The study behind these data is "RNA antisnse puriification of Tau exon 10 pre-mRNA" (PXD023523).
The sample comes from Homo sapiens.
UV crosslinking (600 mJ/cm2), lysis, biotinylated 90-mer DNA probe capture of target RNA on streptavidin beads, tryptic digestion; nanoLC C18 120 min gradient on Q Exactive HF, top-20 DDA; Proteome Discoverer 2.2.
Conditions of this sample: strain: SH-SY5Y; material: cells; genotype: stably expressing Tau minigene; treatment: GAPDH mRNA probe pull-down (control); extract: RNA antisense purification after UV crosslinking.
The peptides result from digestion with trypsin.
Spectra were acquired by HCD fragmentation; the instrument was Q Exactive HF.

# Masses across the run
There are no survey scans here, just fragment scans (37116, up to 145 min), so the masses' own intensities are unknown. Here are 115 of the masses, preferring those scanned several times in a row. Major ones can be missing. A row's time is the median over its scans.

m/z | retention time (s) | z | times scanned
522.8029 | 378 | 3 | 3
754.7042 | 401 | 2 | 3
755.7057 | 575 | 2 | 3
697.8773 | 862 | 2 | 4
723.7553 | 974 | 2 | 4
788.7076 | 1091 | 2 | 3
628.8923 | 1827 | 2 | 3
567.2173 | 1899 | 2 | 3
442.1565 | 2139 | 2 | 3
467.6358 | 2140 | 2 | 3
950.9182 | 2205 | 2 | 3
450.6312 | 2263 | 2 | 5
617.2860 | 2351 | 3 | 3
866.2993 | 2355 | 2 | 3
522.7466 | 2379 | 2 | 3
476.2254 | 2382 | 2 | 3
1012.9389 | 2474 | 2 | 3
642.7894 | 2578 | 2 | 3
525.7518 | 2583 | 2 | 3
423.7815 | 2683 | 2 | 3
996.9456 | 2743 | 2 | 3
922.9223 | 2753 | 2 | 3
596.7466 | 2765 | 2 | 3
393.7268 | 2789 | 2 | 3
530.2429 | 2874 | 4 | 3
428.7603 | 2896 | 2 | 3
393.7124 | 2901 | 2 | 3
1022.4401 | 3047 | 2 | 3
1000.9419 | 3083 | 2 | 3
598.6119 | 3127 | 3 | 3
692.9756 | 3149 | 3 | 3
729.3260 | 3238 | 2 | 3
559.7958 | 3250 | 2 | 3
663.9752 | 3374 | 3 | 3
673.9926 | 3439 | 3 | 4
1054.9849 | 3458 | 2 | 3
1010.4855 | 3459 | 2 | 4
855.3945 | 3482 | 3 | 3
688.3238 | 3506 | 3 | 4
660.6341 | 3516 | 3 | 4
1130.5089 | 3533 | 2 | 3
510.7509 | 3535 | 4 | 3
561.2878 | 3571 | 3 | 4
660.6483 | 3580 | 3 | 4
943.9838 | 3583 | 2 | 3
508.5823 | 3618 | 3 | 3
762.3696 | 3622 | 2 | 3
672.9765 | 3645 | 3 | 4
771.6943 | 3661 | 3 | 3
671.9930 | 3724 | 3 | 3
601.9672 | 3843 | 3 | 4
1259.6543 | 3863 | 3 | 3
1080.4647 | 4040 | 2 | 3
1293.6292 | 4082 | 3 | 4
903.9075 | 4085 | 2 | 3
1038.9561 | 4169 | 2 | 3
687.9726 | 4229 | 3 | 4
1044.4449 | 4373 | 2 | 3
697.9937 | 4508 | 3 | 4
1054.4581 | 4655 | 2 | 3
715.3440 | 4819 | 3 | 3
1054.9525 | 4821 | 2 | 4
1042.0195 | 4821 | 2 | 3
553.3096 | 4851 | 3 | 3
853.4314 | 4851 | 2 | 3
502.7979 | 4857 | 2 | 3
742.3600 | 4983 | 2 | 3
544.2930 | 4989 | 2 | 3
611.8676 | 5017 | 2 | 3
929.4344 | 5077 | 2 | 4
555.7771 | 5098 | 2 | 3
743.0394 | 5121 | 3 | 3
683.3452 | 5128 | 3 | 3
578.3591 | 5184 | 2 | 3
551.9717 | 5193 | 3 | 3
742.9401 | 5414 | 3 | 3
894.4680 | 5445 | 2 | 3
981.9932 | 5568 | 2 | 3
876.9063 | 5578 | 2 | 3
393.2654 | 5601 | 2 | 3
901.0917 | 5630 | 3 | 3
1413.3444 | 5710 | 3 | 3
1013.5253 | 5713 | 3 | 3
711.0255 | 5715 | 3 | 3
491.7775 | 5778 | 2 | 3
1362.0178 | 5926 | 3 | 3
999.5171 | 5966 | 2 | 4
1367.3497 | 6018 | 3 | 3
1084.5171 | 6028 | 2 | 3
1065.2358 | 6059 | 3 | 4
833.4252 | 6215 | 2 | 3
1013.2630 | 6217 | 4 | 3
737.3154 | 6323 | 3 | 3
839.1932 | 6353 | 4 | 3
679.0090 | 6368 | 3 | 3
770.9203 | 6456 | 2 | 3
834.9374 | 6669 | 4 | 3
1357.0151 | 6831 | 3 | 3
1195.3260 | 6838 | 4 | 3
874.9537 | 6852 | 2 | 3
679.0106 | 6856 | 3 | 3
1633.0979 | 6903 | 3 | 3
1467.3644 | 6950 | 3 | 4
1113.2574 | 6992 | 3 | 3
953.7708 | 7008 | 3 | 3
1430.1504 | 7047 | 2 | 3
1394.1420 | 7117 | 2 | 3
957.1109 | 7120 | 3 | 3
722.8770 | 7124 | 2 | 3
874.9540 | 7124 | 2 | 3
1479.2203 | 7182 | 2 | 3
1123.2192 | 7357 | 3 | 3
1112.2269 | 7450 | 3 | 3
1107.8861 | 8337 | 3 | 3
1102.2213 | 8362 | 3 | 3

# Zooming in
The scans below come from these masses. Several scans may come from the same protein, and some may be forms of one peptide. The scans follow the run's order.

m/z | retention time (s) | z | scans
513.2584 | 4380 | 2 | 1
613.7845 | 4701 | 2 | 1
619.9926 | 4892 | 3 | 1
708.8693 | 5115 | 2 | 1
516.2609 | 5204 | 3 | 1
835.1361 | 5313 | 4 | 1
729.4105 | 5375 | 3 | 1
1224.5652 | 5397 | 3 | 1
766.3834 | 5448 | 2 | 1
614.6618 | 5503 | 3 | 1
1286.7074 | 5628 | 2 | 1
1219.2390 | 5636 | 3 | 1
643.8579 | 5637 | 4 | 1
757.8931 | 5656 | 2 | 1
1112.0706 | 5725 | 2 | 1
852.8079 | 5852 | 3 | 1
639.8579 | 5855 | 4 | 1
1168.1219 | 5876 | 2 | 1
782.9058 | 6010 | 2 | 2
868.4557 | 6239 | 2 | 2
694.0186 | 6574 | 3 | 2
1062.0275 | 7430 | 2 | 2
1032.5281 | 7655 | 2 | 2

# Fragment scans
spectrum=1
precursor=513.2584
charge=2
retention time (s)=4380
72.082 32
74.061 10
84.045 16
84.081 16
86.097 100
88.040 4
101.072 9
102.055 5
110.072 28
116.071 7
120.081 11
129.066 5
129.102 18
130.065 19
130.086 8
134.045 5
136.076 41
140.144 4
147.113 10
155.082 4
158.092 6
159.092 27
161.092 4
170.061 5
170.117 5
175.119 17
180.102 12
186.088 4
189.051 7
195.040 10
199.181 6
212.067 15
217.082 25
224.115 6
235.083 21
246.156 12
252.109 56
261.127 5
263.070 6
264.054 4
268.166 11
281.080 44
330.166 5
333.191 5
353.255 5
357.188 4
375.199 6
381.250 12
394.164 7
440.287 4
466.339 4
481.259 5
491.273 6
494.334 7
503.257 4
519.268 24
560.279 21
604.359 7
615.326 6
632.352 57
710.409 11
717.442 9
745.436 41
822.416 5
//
Sequence: NHPGLLLM[+15.9949]D
ID confidence: 99%
Fragment assignments: 134.045 = y1, 281.080 = y2, 394.164 = y3, 252.109 = b2, 519.268 = b5, 632.352 = b6, 745.436 = b7, 217.082 = y2-64, 263.070 = y2-18, 330.166 = y3-64, 710.409 = y7-64, 235.083 = b2-17, 615.326 = b6-17, 224.115 = a2, 491.273 = a5, 604.359 = a6, 717.442 = a7, 481.259 = p-64(2+), 155.082 = int(PG), 261.127 = int(LM[+15.9949]), 268.166 = int(PGL), 381.250 = int(PGLL), 494.334 = int(PGLLL), 86.097 = imm. L/I, 88.040 = imm. D, 110.072 = imm. H

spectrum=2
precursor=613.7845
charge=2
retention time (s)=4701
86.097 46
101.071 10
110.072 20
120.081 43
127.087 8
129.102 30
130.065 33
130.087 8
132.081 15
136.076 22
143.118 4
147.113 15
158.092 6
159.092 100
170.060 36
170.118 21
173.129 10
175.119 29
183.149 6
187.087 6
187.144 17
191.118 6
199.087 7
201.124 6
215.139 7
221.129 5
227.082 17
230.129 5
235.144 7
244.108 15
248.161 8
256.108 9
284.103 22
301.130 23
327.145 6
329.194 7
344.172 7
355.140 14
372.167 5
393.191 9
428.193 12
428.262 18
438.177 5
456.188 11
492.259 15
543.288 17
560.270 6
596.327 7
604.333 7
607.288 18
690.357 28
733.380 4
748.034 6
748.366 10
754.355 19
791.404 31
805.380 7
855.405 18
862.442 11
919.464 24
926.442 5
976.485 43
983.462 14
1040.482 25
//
Sequence: WGGATFDVAM[+15.9949]R
ID confidence: 99%
Fragment assignments: 175.119 = y1, 393.191 = y3, 492.259 = y4, 607.288 = y5, 754.355 = y6, 855.405 = y7, 926.442 = y8, 983.462 = y9, 1040.482 = y10, 244.108 = b2, 301.130 = b3, 372.167 = b4, 158.092 = y1-17, 329.194 = y3-64, 428.262 = y4-64, 543.288 = y5-64, 690.357 = y6-64, 791.404 = y7-64, 862.442 = y8-64, 919.464 = y9-64, 976.485 = y10-64, 344.172 = a4, 120.081 = imm. F, 159.092 = imm. W

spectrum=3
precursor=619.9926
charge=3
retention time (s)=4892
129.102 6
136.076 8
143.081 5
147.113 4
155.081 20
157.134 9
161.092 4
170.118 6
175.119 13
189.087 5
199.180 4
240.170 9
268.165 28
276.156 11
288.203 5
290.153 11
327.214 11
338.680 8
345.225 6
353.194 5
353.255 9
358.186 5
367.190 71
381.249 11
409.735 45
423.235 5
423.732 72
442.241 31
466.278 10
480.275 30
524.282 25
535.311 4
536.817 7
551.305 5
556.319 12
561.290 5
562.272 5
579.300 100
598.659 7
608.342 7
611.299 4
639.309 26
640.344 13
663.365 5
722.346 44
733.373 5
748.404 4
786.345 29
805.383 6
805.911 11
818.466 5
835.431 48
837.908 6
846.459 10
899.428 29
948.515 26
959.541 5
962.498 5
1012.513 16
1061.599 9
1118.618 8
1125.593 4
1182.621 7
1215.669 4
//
Sequence: AVRN[+0.9840]HPGLLLM[+15.9949]DTTFR
ID confidence: 98%
Fragment assignments: 175.119 = y1, 423.235 = y3, 524.282 = y4, 639.309 = y5, 786.345 = y6, 899.428 = y7, 1012.513 = y8, 1125.593 = y9, 1182.621 = y10, 640.344 = y11(2+), 327.214 = b3, 442.241 = b4, 579.300 = b5, 290.153 = b5(2+), 338.680 = b6(2+), 733.373 = b7, 367.190 = b7(2+), 846.459 = b8, 423.732 = b8(2+), 959.541 = b9, 480.275 = b9(2+), 536.817 = b10(2+), 722.346 = y6-64, 948.515 = y8-64, 1061.599 = y9-64, 1118.618 = y10-64, 1215.669 = y11-64, 608.342 = y11-64(2+), 835.431 = y14-18(2+), 561.290 = b5-18, 562.272 = b5-17, 358.186 = b7-18(2+), 551.305 = a5, 818.466 = a8, 598.659 = p-64(3+), 155.081 = int(PG), 268.165 = int(PGL), 381.249 = int(PGLL)

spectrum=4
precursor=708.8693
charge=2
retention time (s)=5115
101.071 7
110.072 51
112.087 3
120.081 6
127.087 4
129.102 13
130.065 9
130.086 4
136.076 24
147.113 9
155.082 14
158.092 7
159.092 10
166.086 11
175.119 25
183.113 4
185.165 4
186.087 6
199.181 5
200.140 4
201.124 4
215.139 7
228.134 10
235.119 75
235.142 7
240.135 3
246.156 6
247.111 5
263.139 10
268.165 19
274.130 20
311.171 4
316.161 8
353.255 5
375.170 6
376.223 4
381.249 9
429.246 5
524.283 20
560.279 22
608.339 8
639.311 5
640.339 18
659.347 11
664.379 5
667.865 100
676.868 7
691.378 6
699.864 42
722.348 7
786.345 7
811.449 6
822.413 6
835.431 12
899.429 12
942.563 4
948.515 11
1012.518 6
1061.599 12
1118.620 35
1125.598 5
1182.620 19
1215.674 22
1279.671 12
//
Relative to scan 3, the neutral mass is about 441.23 Da lighter. Recurring here: that scan's y4, y5, y6, y7, y8, y9, y10 and y11(2+).
Sequence: HPGLLLM[+15.9949]DTTFR
ID confidence: 99%
Fragment assignments: 175.119 = y1, 524.283 = y4, 639.311 = y5, 786.345 = y6, 899.429 = y7, 1012.518 = y8, 1125.598 = y9, 1182.620 = y10, 1279.671 = y11, 640.339 = y11(2+), 235.119 = b2, 158.092 = y1-17, 722.348 = y6-64, 835.431 = y7-64, 948.515 = y8-64, 1061.599 = y9-64, 1118.620 = y10-64, 1215.674 = y11-64, 608.339 = y11-64(2+), 274.130 = b3-18, 676.868 = p-64(2+), 699.864 = p-18(2+), 268.165 = int(PGL), 381.249 = int(PGLL), 110.072 = imm. H, 112.087 = imm. R-17, 120.081 = imm. F

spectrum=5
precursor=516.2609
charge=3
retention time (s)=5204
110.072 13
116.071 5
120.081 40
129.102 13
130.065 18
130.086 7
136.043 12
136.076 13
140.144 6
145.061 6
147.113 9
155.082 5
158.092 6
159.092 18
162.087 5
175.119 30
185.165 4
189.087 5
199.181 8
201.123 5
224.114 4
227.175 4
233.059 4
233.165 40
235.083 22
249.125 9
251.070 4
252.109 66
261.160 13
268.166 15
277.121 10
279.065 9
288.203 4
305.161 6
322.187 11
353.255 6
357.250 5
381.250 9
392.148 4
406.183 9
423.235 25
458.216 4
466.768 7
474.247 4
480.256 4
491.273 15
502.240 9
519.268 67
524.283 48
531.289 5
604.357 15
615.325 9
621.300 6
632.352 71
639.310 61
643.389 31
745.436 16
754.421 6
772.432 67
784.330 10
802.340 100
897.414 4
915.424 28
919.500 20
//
Compared with scan 4, the neutral mass is about 130.04 Da heavier. Recurring here: scan 4's y1, y4 and y5.
Sequence: NHPGLLLM[+31.9898]DTTFR
ID confidence: 90%
Fragment assignments: 175.119 = y1, 322.187 = y2, 423.235 = y3, 524.283 = y4, 639.310 = y5, 802.340 = y6, 915.424 = y7, 458.216 = y7(2+), 252.109 = b2, 406.183 = b4, 519.268 = b5, 632.352 = b6, 745.436 = b7, 158.092 = y1-17, 305.161 = y2-17, 621.300 = y5-18, 784.330 = y6-18, 897.414 = y7-18, 235.083 = b2-17, 502.240 = b5-17, 615.325 = b6-17, 224.114 = a2, 491.273 = a5, 604.357 = a6, 155.082 = int(PG), 199.181 = int(LL-28), 227.175 = int(LL), 249.125 = int(TF), 251.070 = int(M[+31.9898]D-28), 268.166 = int(PGL), 277.121 = int(LM[+31.9898]), 279.065 = int(M[+31.9898]D), 381.250 = int(PGLL), 392.148 = int(LM[+31.9898]D), 110.072 = imm. H, 120.081 = imm. F

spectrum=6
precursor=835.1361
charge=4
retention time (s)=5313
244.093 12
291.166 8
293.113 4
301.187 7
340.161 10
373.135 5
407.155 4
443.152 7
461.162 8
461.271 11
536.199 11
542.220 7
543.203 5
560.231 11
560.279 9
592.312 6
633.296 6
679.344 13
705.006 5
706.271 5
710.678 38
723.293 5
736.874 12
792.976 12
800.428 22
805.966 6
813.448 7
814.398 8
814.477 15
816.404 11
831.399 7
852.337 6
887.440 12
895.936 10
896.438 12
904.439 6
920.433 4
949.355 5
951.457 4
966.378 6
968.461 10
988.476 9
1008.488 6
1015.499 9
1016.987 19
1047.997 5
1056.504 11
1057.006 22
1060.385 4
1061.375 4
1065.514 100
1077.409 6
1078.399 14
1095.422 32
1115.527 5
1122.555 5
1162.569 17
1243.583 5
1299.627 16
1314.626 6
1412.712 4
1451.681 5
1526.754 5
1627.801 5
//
Sequence: SGNSDVYENEIPGGQYTNLHFQAHSMGLGSK
ID confidence: 99%
Fragment assignments: 291.166 = y3, 461.271 = y5, 592.312 = y6, 679.344 = y7, 816.404 = y8, 887.440 = y9, 1015.499 = y10, 1162.569 = y11, 1299.627 = y12, 1412.712 = y13, 1526.754 = y14, 1627.801 = y15, 814.398 = y15(2+), 895.936 = y16(2+), 988.476 = y18(2+), 1016.987 = y19(2+), 1065.514 = y20(2+), 710.678 = y20(3+), 461.162 = b5, 560.231 = b6, 723.293 = b7, 852.337 = b8, 966.378 = b9, 1095.422 = b10, 951.457 = y17-17(2+), 1056.504 = y20-18(2+), 1057.006 = y20-17(2+), 443.152 = b5-18, 542.220 = b6-18, 543.203 = b6-17, 706.271 = b7-17, 949.355 = b9-17, 1077.409 = b10-18, 1078.399 = b10-17, 244.093 = int(EN), 293.113 = int(YE), 340.161 = int(PGGQ), 373.135 = int(ENE), 407.155 = int(YEN), 536.199 = int(YENE), 896.438 = y16(2+) isotope

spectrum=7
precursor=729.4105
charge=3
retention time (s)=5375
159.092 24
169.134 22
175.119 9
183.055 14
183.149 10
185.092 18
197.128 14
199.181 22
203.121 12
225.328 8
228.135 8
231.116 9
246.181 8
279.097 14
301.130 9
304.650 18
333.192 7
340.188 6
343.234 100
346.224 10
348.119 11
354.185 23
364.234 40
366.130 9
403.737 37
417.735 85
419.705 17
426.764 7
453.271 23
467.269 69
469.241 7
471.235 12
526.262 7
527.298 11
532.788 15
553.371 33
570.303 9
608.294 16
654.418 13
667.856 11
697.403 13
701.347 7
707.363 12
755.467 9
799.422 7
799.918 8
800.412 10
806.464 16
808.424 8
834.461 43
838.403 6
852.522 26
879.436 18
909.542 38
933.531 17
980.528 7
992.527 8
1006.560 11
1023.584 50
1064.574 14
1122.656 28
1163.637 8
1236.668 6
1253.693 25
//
Sequence: LLHYLGHVMVNGPTTPIPVK
ID confidence: 99%
Fragment assignments: 246.181 = y2, 343.234 = y3, 553.371 = y5, 654.418 = y6, 755.467 = y7, 852.522 = y8, 426.764 = y8(2+), 909.542 = y9, 1023.584 = y10, 1122.656 = y11, 1253.693 = y12, 980.528 = y18(2+), 364.234 = b3, 527.298 = b4, 697.403 = b6, 834.461 = b7, 417.735 = b7(2+), 933.531 = b8, 467.269 = b8(2+), 1064.574 = b9, 532.788 = b9(2+), 1163.637 = b10, 667.856 = b12(2+), 1006.560 = y10-17, 1236.668 = y12-17, 346.224 = b3-18, 808.424 = b15-18(2+), 199.181 = a2, 806.464 = a7, 169.134 = int(PV-28), 197.128 = int(PV), 203.121 = int(VM-28), 231.116 = int(VM), 301.130 = int(HY), 471.235 = int(HYLG)

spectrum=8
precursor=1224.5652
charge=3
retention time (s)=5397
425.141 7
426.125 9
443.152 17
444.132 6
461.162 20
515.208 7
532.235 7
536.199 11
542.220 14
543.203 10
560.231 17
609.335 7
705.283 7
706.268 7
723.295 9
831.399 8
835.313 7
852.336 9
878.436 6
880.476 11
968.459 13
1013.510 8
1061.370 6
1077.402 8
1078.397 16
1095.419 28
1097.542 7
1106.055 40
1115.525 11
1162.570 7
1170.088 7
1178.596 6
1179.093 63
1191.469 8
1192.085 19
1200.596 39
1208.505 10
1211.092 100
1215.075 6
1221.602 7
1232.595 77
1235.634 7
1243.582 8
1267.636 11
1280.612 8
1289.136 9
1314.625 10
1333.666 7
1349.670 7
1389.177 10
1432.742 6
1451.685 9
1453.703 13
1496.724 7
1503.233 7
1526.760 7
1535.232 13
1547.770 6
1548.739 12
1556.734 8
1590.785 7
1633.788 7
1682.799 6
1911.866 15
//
Sequence: SGNSDVYENEIPGGQYTNLHFQAHSM[+15.9949]GLGSK[+43.0058]FK
ID confidence: 35%
Fragment assignments: 609.335 = y5, 1013.510 = y9, 1221.602 = y11, 1349.670 = y12, 1496.724 = y13, 1633.788 = y14, 1232.595 = y22(2+), 1289.136 = y23(2+), 1556.734 = y27(2+), 461.162 = b5, 560.231 = b6, 723.295 = b7, 852.336 = b8, 1095.419 = b10, 1208.505 = b11, 1200.596 = y22-64(2+), 1280.612 = y23-17(2+), 443.152 = b5-18, 444.132 = b5-17, 542.220 = b6-18, 543.203 = b6-17, 705.283 = b7-18, 706.268 = b7-17, 835.313 = b8-17, 1077.402 = b10-18, 1078.397 = b10-17, 1191.469 = b11-17, 532.235 = a6, 536.199 = int(YENE)

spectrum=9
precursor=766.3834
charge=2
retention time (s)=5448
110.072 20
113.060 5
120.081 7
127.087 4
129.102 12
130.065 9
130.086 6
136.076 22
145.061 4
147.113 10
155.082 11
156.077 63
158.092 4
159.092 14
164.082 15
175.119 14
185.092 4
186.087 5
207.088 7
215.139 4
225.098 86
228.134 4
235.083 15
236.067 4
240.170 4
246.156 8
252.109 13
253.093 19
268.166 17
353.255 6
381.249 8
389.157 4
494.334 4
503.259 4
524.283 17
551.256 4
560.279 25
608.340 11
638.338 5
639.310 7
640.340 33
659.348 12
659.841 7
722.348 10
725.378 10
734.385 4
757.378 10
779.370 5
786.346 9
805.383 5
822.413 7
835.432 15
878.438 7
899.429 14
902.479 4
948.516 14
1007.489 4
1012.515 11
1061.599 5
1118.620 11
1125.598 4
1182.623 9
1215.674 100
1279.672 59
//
Compared with scan 3, this peptide measures about 326.20 Da lighter. Recurring here: scan 3's y4, y5, y6, y7, y8, y9, y10 and y11(2+). Moved by the same mass: scan 3's b5 to 253.093 (b2 here).
Sequence: N[+0.9840]HPGLLLM[+15.9949]DTTFR
ID confidence: 98%
Fragment assignments: 175.119 = y1, 524.283 = y4, 639.310 = y5, 786.346 = y6, 899.429 = y7, 1012.515 = y8, 1125.598 = y9, 1182.623 = y10, 1279.672 = y11, 640.340 = y11(2+), 253.093 = b2, 158.092 = y1-17, 722.348 = y6-64, 835.432 = y7-64, 948.516 = y8-64, 1061.599 = y9-64, 1118.620 = y10-64, 1215.674 = y11-64, 608.340 = y11-64(2+), 235.083 = b2-18, 236.067 = b2-17, 389.157 = b4-18, 225.098 = a2, 734.385 = p-64(2+), 757.378 = p-18(2+), 268.166 = int(PGL), 381.249 = int(PGLL), 494.334 = int(PGLLL), 110.072 = imm. H, 120.081 = imm. F

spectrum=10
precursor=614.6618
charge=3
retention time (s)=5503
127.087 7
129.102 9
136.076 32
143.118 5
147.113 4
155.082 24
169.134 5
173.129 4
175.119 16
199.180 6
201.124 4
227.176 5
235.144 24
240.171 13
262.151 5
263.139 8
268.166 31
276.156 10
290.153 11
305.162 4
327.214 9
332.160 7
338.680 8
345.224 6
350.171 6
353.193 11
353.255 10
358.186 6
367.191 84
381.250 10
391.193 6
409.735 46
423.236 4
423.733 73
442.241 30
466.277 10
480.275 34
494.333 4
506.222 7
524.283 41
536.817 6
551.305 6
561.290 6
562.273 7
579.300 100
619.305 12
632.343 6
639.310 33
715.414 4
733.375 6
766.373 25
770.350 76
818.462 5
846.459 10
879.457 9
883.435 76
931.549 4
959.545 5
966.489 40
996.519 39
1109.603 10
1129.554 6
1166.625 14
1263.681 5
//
Relative to scan 3, the neutral mass is about 15.99 Da lighter. Shared peaks include scan 3's b8(2+), b9, b9(2+), b10(2+), y1, y3, y4 and y5. Shifted by that mass: that scan's y6 to 770.350, y7 to 883.435, y8 to 996.519, y9 to 1109.603, y10 to 1166.625.
Sequence: AVRN[+0.9840]HPGLLLMDTTFR
ID confidence: 98%
Fragment assignments: 175.119 = y1, 423.236 = y3, 524.283 = y4, 639.310 = y5, 770.350 = y6, 883.435 = y7, 996.519 = y8, 1109.603 = y9, 1166.625 = y10, 1263.681 = y11, 632.343 = y11(2+), 327.214 = b3, 442.241 = b4, 579.300 = b5, 290.153 = b5(2+), 338.680 = b6(2+), 733.375 = b7, 367.191 = b7(2+), 846.459 = b8, 423.733 = b8(2+), 959.545 = b9, 480.275 = b9(2+), 536.817 = b10(2+), 305.162 = y2-17, 561.290 = b5-18, 562.273 = b5-17, 358.186 = b7-18(2+), 143.118 = a2, 551.305 = a5, 818.462 = a8, 931.549 = a9, 127.087 = int(PG-28), 155.082 = int(PG), 199.180 = int(LL-28), 227.176 = int(LL), 268.166 = int(PGL), 332.160 = int(TTF-18), 350.171 = int(TTF), 381.250 = int(PGLL), 494.333 = int(PGLLL)

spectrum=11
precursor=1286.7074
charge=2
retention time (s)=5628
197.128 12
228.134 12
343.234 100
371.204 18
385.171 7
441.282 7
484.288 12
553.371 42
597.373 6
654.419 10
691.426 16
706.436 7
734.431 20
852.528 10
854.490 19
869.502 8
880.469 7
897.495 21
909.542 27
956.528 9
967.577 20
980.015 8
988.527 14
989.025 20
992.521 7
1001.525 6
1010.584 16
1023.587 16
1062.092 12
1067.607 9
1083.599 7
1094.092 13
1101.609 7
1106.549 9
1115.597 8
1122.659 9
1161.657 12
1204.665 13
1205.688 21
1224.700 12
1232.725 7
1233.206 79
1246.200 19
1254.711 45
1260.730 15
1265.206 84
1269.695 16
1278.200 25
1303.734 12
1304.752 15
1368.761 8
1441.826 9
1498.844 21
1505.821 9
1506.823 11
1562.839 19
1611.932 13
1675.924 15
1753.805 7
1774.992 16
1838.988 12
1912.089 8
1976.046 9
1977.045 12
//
Compared with scan 7, this peptide measures about 386.19 Da heavier. Recurring here: that scan's y3, y5, y6, y8, y9, y10 and y11.
Sequence: AQK[+43.0058]LLHYLGHVM[+15.9949]VNGPTTPIPVK
ID confidence: 80%
Alternative assignments: [+43.0058]-AQKLLHYLGHVM[+15.9949]VNGPTTPIPVK (confidence 10%)
Fragment assignments for the first candidate: 343.234 = y3, 553.371 = y5, 654.419 = y6, 852.528 = y8, 909.542 = y9, 1023.587 = y10, 1122.659 = y11, 1269.695 = y12, 1368.761 = y13, 1505.821 = y14, 1562.839 = y15, 1675.924 = y16, 1838.988 = y17, 1976.046 = y18, 988.527 = y18(2+), 1101.609 = y20(2+), 371.204 = b3, 484.288 = b4, 597.373 = b5, 734.431 = b6, 897.495 = b7, 1010.584 = b8, 1067.607 = b9, 1204.665 = b10, 1303.734 = b11, 1115.597 = b20(2+), 1205.688 = y12-64, 1304.752 = y13-64, 1441.826 = y14-64, 1498.844 = y15-64, 1611.932 = y16-64, 1774.992 = y17-64, 956.528 = y18-64(2+), 980.015 = y18-17(2+), 880.469 = b7-17, 1001.525 = b18-18(2+), 706.436 = a6, 869.502 = a7, 1254.711 = p-64(2+), 1278.200 = p-17(2+), 197.128 = int(PV), 989.025 = y18(2+) isotope, 1506.823 = y14 isotope, 1977.045 = y18 isotope

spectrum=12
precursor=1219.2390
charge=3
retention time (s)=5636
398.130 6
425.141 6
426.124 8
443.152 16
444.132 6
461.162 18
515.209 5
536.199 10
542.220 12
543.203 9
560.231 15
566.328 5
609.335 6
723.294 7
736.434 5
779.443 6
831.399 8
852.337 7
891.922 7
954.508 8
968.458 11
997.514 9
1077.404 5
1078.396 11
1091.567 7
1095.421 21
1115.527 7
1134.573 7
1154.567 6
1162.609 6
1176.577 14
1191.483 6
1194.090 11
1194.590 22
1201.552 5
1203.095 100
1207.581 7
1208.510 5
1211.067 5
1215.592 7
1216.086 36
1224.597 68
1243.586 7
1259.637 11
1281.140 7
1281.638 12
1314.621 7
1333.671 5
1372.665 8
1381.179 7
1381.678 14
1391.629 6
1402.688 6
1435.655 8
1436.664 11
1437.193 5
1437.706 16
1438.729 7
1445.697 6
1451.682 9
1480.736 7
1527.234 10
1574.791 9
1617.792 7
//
Sequence: no peptide assigned

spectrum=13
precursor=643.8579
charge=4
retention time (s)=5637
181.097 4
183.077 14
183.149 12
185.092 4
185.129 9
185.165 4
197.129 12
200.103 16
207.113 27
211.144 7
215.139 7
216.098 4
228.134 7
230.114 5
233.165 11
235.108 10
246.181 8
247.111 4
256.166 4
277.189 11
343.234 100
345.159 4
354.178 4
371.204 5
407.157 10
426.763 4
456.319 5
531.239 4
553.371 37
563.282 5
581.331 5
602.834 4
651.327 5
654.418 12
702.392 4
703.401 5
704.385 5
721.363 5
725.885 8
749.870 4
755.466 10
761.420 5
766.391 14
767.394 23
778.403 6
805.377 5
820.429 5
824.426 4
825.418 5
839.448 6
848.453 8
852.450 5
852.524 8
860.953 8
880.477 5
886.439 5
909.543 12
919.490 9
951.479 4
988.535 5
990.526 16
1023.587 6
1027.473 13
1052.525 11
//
Relative to scan 7, the neutral mass is about 386.19 Da heavier. Recurring here: scan 7's y3, y5, y6, y7, y8, y8(2+), y9 and y10. Moved by the same mass, divided by the ion's charge: scan 7's b9(2+) to 725.885 (b12(2+) here), b12(2+) to 860.953 (b15(2+) here).
Sequence: AQK[+43.0058]LLHYLGHVM[+15.9949]VNGPTTPIPVK
ID confidence: 90%
Fragment assignments: 246.181 = y2, 343.234 = y3, 456.319 = y4, 553.371 = y5, 277.189 = y5(2+), 654.418 = y6, 755.466 = y7, 852.524 = y8, 426.763 = y8(2+), 909.543 = y9, 1023.587 = y10, 988.535 = y18(2+), 200.103 = b2, 371.204 = b3, 602.834 = b10(2+), 725.885 = b12(2+), 860.953 = b15(2+), 183.077 = b2-17, 354.178 = b3-17, 183.149 = int(PI-28), 197.129 = int(PV), 211.144 = int(PI), 247.111 = int(VM[+15.9949])

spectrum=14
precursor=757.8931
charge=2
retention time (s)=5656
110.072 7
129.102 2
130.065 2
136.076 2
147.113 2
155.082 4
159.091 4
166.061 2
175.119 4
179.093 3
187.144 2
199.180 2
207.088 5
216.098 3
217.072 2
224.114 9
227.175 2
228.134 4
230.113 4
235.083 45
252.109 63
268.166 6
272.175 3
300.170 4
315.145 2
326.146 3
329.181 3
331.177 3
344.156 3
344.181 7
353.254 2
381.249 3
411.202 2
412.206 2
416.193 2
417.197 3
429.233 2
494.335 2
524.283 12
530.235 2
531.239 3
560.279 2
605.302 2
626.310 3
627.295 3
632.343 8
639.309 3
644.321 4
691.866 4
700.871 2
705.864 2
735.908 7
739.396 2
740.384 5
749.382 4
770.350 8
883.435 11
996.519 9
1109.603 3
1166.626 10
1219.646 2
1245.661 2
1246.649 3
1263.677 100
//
Relative to scan 5, the neutral mass is about 31.99 Da lighter. Recurring here: scan 5's b2, y1, y4 and y5. Shifted by that mass: scan 5's y6 to 770.350, y7 to 883.435.
Sequence: NHPGLLLMDTTFR
ID confidence: 99%
Fragment assignments: 175.119 = y1, 524.283 = y4, 639.309 = y5, 770.350 = y6, 883.435 = y7, 996.519 = y8, 1109.603 = y9, 1166.626 = y10, 1263.677 = y11, 700.871 = y12(2+), 252.109 = b2, 1245.661 = y11-18, 1246.649 = y11-17, 691.866 = y12-18(2+), 235.083 = b2-17, 224.114 = a2, 749.382 = p-17(2+), 155.082 = int(PG), 199.180 = int(LL-28), 227.175 = int(LL), 268.166 = int(PGL), 381.249 = int(PGLL), 494.335 = int(PGLLL), 110.072 = imm. H

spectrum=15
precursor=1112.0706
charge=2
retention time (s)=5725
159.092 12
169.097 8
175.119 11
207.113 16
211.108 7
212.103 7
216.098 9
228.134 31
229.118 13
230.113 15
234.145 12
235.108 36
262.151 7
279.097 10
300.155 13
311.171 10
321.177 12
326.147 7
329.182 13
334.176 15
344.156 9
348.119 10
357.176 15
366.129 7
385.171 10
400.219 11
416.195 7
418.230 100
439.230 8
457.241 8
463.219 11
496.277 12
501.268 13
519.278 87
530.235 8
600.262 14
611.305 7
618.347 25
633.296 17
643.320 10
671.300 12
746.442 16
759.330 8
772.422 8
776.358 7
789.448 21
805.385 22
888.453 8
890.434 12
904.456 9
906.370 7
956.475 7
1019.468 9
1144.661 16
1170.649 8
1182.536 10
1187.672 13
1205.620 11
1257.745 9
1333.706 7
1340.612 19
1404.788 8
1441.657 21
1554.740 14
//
Sequence: AYVEANQM[+15.9949]LGDLIK[+43.0058]VTPSSK
ID confidence: 90%
Fragment assignments: 234.145 = y2, 321.177 = y3, 418.230 = y4, 519.278 = y5, 618.347 = y6, 789.448 = y7, 1187.672 = y11, 235.108 = b2, 334.176 = b3, 463.219 = b4, 776.358 = b7, 400.219 = y4-18, 501.268 = y5-18, 772.422 = y7-17, 759.330 = b7-17, 906.370 = b8-17, 207.113 = a2, 211.108 = int(VE-18), 229.118 = int(VE), 300.155 = int(VEA)

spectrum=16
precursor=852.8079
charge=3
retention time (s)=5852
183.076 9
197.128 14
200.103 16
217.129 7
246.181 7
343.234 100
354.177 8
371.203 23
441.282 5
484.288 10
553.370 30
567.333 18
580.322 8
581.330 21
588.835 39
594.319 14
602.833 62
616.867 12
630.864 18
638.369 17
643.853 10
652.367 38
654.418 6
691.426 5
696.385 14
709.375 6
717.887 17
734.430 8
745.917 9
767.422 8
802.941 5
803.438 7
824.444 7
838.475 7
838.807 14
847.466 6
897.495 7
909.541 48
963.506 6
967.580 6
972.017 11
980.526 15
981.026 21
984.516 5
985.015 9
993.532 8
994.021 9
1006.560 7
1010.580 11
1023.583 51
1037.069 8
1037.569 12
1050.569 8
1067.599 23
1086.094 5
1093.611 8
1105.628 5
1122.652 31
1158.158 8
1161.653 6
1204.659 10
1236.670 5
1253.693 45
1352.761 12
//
Against scan 13, this peptide measures about 16.00 Da lighter. Recurring here: that scan's b3, b10(2+), y2, y3, y5, y6, y9 and y10. Shifted by that mass, divided by the ion's charge: that scan's b12(2+) to 717.887, y18(2+) to 980.526.
Sequence: AQK[+43.0058]LLHYLGHVMVNGPTTPIPVK
ID confidence: 90%
Fragment assignments: 246.181 = y2, 343.234 = y3, 553.370 = y5, 654.418 = y6, 909.541 = y9, 1023.583 = y10, 1122.652 = y11, 1253.693 = y12, 1352.761 = y13, 980.526 = y18(2+), 1037.069 = y19(2+), 1093.611 = y20(2+), 200.103 = b2, 371.203 = b3, 484.288 = b4, 734.430 = b6, 897.495 = b7, 1010.580 = b8, 1067.599 = b9, 1204.659 = b10, 602.833 = b10(2+), 652.367 = b11(2+), 717.887 = b12(2+), 767.422 = b13(2+), 824.444 = b14(2+), 1006.560 = y10-17, 1105.628 = y11-17, 1236.670 = y12-17, 972.017 = y18-17(2+), 183.076 = b2-17, 354.177 = b3-17, 1050.569 = b9-17, 594.319 = b10-17(2+), 643.853 = b11-17(2+), 709.375 = b12-17(2+), 994.021 = b18-17(2+), 197.128 = int(PV), 981.026 = y18(2+) isotope, 1037.569 = y19(2+) isotope

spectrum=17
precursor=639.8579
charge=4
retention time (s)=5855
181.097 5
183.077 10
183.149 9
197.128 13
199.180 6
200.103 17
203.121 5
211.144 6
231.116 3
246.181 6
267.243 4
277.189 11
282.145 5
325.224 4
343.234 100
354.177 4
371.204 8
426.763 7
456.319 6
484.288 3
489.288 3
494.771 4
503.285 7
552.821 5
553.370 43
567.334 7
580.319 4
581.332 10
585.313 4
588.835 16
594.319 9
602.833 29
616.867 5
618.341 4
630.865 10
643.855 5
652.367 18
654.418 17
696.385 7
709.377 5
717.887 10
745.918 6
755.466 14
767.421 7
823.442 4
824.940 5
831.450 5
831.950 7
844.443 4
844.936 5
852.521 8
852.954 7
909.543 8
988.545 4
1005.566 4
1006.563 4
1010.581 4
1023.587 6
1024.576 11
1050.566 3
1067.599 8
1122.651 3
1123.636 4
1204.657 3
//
The same neutral mass as scan 16, in a different charge state and at about the same time. Recurring here: scan 16's b13(2+), y2, y3, y5, y6, y9, y10 and y11.
Sequence: AQK[+43.0058]LLHYLGHVMVNGPTTPIPVK
ID confidence: 90%
Fragment assignments: 246.181 = y2, 343.234 = y3, 456.319 = y4, 553.370 = y5, 277.189 = y5(2+), 654.418 = y6, 755.466 = y7, 852.521 = y8, 426.763 = y8(2+), 909.543 = y9, 1023.587 = y10, 1122.651 = y11, 200.103 = b2, 371.204 = b3, 484.288 = b4, 1010.581 = b8, 1067.599 = b9, 1204.657 = b10, 602.833 = b10(2+), 652.367 = b11(2+), 717.887 = b12(2+), 767.421 = b13(2+), 852.954 = b15(2+), 325.224 = y3-18, 1005.566 = y10-18, 1006.563 = y10-17, 503.285 = y10-18(2+), 552.821 = y11-18(2+), 618.341 = y12-18(2+), 183.077 = b2-17, 354.177 = b3-17, 1050.566 = b9-17, 594.319 = b10-17(2+), 643.855 = b11-17(2+), 709.377 = b12-17(2+), 844.443 = b15-17(2+), 183.149 = int(PI-28), 197.128 = int(PV), 203.121 = int(VM-28), 211.144 = int(PI), 231.116 = int(VM)

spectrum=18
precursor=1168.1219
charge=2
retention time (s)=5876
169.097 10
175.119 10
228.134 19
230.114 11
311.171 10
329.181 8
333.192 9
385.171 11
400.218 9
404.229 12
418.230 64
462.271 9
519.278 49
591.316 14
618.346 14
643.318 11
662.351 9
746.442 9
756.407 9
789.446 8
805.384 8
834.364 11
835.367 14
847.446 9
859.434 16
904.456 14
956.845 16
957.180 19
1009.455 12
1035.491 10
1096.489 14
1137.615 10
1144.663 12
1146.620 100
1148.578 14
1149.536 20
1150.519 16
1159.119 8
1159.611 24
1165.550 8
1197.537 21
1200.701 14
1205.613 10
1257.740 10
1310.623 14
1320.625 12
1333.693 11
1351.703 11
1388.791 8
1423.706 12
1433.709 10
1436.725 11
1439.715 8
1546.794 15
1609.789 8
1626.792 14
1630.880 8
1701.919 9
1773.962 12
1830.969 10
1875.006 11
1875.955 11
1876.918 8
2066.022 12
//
Compared with scan 15, this peptide measures about 112.10 Da heavier. Recurring here: scan 15's y4, y5, y6 and y7.
Sequence: KAYVEANQMLGDLIK[+43.0058]VTPSSK
ID confidence: 90%
Fragment assignments: 418.230 = y4, 519.278 = y5, 618.346 = y6, 789.446 = y7, 462.271 = b4, 591.316 = b5, 662.351 = b6, 904.456 = b8, 1035.491 = b9, 1148.578 = b10, 1320.625 = b12, 1433.709 = b13, 1546.794 = b14, 400.218 = y4-18, 1159.119 = p-18(2+), 1159.611 = p-17(2+)

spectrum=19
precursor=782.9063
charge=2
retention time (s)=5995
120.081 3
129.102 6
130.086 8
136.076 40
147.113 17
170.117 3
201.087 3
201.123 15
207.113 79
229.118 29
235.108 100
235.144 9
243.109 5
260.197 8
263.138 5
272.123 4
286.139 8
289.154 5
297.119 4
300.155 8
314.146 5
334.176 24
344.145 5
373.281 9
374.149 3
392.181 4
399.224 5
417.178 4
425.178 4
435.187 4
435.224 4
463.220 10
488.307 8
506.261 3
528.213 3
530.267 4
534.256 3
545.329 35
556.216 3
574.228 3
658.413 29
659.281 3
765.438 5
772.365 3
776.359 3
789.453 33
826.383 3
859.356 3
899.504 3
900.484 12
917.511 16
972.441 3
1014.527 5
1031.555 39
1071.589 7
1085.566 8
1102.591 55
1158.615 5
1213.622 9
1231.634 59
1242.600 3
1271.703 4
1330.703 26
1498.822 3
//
Relative to scan 15, the neutral mass is about 658.33 Da lighter. The peaks in common include that scan's b2, b3, b4 and b7.
Sequence: AYVEANQMLGDLIK
ID confidence: 99%
Fragment assignments: 147.113 = y1, 260.197 = y2, 373.281 = y3, 488.307 = y4, 545.329 = y5, 658.413 = y6, 789.453 = y7, 917.511 = y8, 1031.555 = y9, 1102.591 = y10, 1231.634 = y11, 1330.703 = y12, 235.108 = b2, 334.176 = b3, 463.220 = b4, 534.256 = b5, 776.359 = b7, 129.102 = y1-18, 130.086 = y1-17, 899.504 = y8-18, 900.484 = y8-17, 1014.527 = y9-17, 1085.566 = y10-17, 1213.622 = y11-18, 207.113 = a2, 435.224 = a4, 506.261 = a5, 201.087 = int(EA), 201.123 = int(VE-28), 229.118 = int(VE), 235.144 = int(YV-28), 243.109 = int(NQ), 263.138 = int(YV), 286.139 = int(LGD), 300.155 = int(VEA), 314.146 = int(ANQ), 374.149 = int(NQM), 392.181 = int(YVE), 399.224 = int(LGDL), 417.178 = int(MLGD), 136.076 = imm. Y

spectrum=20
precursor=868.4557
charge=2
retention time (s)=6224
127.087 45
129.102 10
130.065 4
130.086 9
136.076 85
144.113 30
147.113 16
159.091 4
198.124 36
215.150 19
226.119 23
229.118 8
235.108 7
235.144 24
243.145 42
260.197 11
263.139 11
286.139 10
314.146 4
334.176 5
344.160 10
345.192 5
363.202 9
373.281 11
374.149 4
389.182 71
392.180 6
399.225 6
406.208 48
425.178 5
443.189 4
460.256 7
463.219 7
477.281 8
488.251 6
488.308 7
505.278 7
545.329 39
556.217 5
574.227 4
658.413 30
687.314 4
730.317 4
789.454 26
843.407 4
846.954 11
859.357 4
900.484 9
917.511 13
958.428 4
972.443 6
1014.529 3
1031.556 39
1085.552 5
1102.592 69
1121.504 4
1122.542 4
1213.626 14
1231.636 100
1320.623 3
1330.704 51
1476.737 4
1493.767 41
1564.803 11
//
Compared with scan 19, this peptide measures about 171.10 Da heavier. Recurring here: that scan's y5, y6, y7, y8, y9, y10, y11 and y12. Shifted by that mass: scan 19's b2 to 406.208 (b3 here), b3 to 505.278 (b4 here).
Sequence: K[+43.0058]AYVEANQMLGDLIK
ID confidence: 90%
Fragment assignments: 147.113 = y1, 260.197 = y2, 373.281 = y3, 488.308 = y4, 545.329 = y5, 658.413 = y6, 789.454 = y7, 917.511 = y8, 1031.556 = y9, 1102.592 = y10, 1231.636 = y11, 1330.704 = y12, 1493.767 = y13, 1564.803 = y14, 243.145 = b2, 406.208 = b3, 505.278 = b4, 129.102 = y1-18, 130.086 = y1-17, 900.484 = y8-17, 1014.529 = y9-17, 1213.626 = y11-18, 226.119 = b2-17, 389.182 = b3-17, 488.251 = b4-17, 144.113 = a1, 215.150 = a2, 477.281 = a4, 229.118 = int(VE), 235.108 = int(AY), 235.144 = int(YV-28), 263.139 = int(YV), 286.139 = int(LGD), 314.146 = int(ANQ), 334.176 = int(AYV), 374.149 = int(NQM), 392.180 = int(YVE), 399.225 = int(LGDL), 443.189 = int(EANQ), 463.219 = int(AYVE), 136.076 = imm. Y

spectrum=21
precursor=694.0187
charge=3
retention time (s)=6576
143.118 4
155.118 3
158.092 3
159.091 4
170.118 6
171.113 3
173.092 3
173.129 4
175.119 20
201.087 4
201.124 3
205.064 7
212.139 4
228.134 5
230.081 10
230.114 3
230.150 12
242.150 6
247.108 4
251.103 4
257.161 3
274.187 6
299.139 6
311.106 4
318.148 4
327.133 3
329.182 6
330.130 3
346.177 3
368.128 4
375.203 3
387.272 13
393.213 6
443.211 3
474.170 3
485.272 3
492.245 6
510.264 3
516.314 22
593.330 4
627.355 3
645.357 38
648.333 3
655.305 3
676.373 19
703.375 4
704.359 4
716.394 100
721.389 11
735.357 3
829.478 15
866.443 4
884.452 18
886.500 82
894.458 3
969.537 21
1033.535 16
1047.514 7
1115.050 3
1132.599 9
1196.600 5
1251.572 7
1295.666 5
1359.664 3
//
Sequence: TKYSLQYYM[+15.9949]GLAEELVR
ID confidence: 99%
Fragment assignments: 175.119 = y1, 274.187 = y2, 387.272 = y3, 516.314 = y4, 645.357 = y5, 716.394 = y6, 829.478 = y7, 886.500 = y8, 1033.535 = y9, 1196.600 = y10, 1359.664 = y11, 230.150 = b2, 393.213 = b3, 593.330 = b5, 721.389 = b6, 884.452 = b7, 1047.514 = b8, 1251.572 = b10, 158.092 = y1-17, 257.161 = y2-17, 969.537 = y9-64, 1132.599 = y10-64, 1295.666 = y11-64, 735.357 = y12-18(2+), 212.139 = b2-18, 375.203 = b3-18, 703.375 = b6-18, 704.359 = b6-17, 866.443 = b7-18, 143.118 = int(GL-28), 171.113 = int(GL), 173.092 = int(AE-28), 173.129 = int(SL-28), 201.087 = int(AE), 201.124 = int(SL), 205.064 = int(M[+15.9949]G), 242.150 = int(LQ), 251.103 = int(YS), 299.139 = int(YY-28), 311.106 = int(YM[+15.9949]), 318.148 = int(M[+15.9949]GL), 327.133 = int(YY), 329.182 = int(SLQ), 330.130 = int(AEE), 368.128 = int(YM[+15.9949]G), 443.211 = int(LAEE), 474.170 = int(YYM[+15.9949]), 492.245 = int(YSLQ)

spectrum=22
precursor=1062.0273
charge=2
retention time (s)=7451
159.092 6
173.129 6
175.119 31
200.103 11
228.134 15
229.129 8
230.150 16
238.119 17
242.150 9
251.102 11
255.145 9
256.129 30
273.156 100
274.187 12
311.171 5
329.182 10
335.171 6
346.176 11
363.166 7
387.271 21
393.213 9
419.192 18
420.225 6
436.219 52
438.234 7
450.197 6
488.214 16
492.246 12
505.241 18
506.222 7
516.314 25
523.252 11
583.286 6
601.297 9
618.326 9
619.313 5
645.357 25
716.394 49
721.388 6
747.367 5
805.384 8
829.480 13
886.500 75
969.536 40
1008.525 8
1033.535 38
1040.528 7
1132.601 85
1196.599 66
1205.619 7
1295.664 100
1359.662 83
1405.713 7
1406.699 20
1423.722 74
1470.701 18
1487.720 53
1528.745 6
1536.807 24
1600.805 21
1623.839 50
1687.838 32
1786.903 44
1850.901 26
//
Relative to scan 21, the neutral mass is about 43.01 Da heavier. The peaks in common include that scan's y4, y5, y6, y7, y8, y9, y10 and y11. Shifted by that mass: scan 21's b2 to 273.156, b3 to 436.219.
Sequence: TK[+43.0058]YSLQYYM[+15.9949]GLAEELVR
ID confidence: 85%
Fragment assignments: 175.119 = y1, 274.187 = y2, 387.271 = y3, 516.314 = y4, 645.357 = y5, 716.394 = y6, 829.480 = y7, 886.500 = y8, 1033.535 = y9, 1196.599 = y10, 1359.662 = y11, 1487.720 = y12, 1600.805 = y13, 1687.838 = y14, 1850.901 = y15, 273.156 = b2, 436.219 = b3, 523.252 = b4, 969.536 = y9-64, 1132.601 = y10-64, 1295.664 = y11-64, 1423.722 = y12-64, 1470.701 = y12-17, 1536.807 = y13-64, 1623.839 = y14-64, 1786.903 = y15-64, 255.145 = b2-18, 256.129 = b2-17, 419.192 = b3-17, 505.241 = b4-18, 506.222 = b4-17, 618.326 = b5-18, 619.313 = b5-17, 747.367 = b6-17, 242.150 = int(LQ), 251.102 = int(YS), 311.171 = int(SLQ-18), 329.182 = int(SLQ), 335.171 = int(K[+43.0058]Y), 492.246 = int(YSLQ)

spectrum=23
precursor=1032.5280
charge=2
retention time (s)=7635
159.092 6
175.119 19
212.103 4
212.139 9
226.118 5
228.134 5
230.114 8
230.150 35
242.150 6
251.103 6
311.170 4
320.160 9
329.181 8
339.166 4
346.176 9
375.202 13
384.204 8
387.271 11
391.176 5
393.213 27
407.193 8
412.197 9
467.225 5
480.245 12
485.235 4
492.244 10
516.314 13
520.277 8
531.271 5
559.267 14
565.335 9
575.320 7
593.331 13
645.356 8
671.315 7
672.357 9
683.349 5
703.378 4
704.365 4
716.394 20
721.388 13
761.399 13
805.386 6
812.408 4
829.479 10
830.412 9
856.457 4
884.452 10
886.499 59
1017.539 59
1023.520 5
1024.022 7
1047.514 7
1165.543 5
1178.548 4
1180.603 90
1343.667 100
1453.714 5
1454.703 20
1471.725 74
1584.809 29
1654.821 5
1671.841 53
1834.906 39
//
Against scan 21, this peptide measures about 15.99 Da lighter. Recurring here: that scan's b8, y1, y3, y4, y5, y6, y7 and y8. Moved by the same mass: that scan's y9 to 1017.539, y10 to 1180.603, y11 to 1343.667.
Sequence: TKYSLQYYMGLAEELVR
ID confidence: 99%
Fragment assignments: 175.119 = y1, 387.271 = y3, 516.314 = y4, 645.356 = y5, 716.394 = y6, 829.479 = y7, 886.499 = y8, 1017.539 = y9, 1180.603 = y10, 1343.667 = y11, 1471.725 = y12, 1584.809 = y13, 1671.841 = y14, 1834.906 = y15, 230.150 = b2, 393.213 = b3, 480.245 = b4, 593.331 = b5, 721.388 = b6, 884.452 = b7, 1047.514 = b8, 1178.548 = b9, 1453.714 = y12-18, 1454.703 = y12-17, 1654.821 = y14-17, 212.139 = b2-18, 375.202 = b3-18, 575.320 = b5-18, 703.378 = b6-18, 704.365 = b6-17, 565.335 = a5, 856.457 = a7, 1023.520 = p-18(2+), 1024.022 = p-17(2+), 242.150 = int(LQ), 251.103 = int(YS), 311.170 = int(SLQ-18), 329.181 = int(SLQ), 492.244 = int(YSLQ)

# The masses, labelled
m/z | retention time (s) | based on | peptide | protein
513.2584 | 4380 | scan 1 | NHPGLLLM[+15.9949]D | PC
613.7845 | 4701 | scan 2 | WGGATFDVAM[+15.9949]R | PC
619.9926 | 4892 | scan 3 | AVRN[+0.9840]HPGLLLM[+15.9949]DTTFR | PC
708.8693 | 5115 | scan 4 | HPGLLLM[+15.9949]DTTFR | PC
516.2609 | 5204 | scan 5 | NHPGLLLM[+31.9898]DTTFR | PC
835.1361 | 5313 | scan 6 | SGNSDVYENEIPGGQYTNLHFQAHSMGLGSK | PC
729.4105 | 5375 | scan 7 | LLHYLGHVMVNGPTTPIPVK | PC
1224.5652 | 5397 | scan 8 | SGNSDVYENEIPGGQYTNLHFQAHSM[+15.9949]GLGSK[+43.0058]FK (only a guess) | PC, if the peptide is right
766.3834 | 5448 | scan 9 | N[+0.9840]HPGLLLM[+15.9949]DTTFR | PC
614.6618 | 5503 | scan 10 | AVRN[+0.9840]HPGLLLMDTTFR | PC
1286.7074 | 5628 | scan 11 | AQK[+43.0058]LLHYLGHVM[+15.9949]VNGPTTPIPVK (site uncertain) | PC
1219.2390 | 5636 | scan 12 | unknown | -
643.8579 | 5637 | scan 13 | AQK[+43.0058]LLHYLGHVM[+15.9949]VNGPTTPIPVK | PC
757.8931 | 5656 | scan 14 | NHPGLLLMDTTFR | PC
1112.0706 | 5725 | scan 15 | AYVEANQM[+15.9949]LGDLIK[+43.0058]VTPSSK | PC
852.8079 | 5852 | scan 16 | AQK[+43.0058]LLHYLGHVMVNGPTTPIPVK | PC
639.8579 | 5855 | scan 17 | AQK[+43.0058]LLHYLGHVMVNGPTTPIPVK | PC
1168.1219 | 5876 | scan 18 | KAYVEANQMLGDLIK[+43.0058]VTPSSK | PC
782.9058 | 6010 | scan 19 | AYVEANQMLGDLIK | PC
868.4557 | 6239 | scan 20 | K[+43.0058]AYVEANQMLGDLIK | PC
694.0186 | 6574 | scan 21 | TKYSLQYYM[+15.9949]GLAEELVR | PC
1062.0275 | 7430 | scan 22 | TK[+43.0058]YSLQYYM[+15.9949]GLAEELVR | PC
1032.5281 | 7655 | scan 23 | TKYSLQYYMGLAEELVR | PC

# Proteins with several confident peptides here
- Scans 1, 2, 3, 4, 5, 6, 7, 9, 10, 11, 13, 14, 15, 16, 17, 18, 19, 20, 21, 22 and 23: 13 peptides of Pyruvate carboxylase, mitochondrial (PC, P11498). These scans cover residues 497-519, 556-571, 607-617, 716-732, 856-886 and 892-912 of its 1178 residues. Scan 8 may belong here too.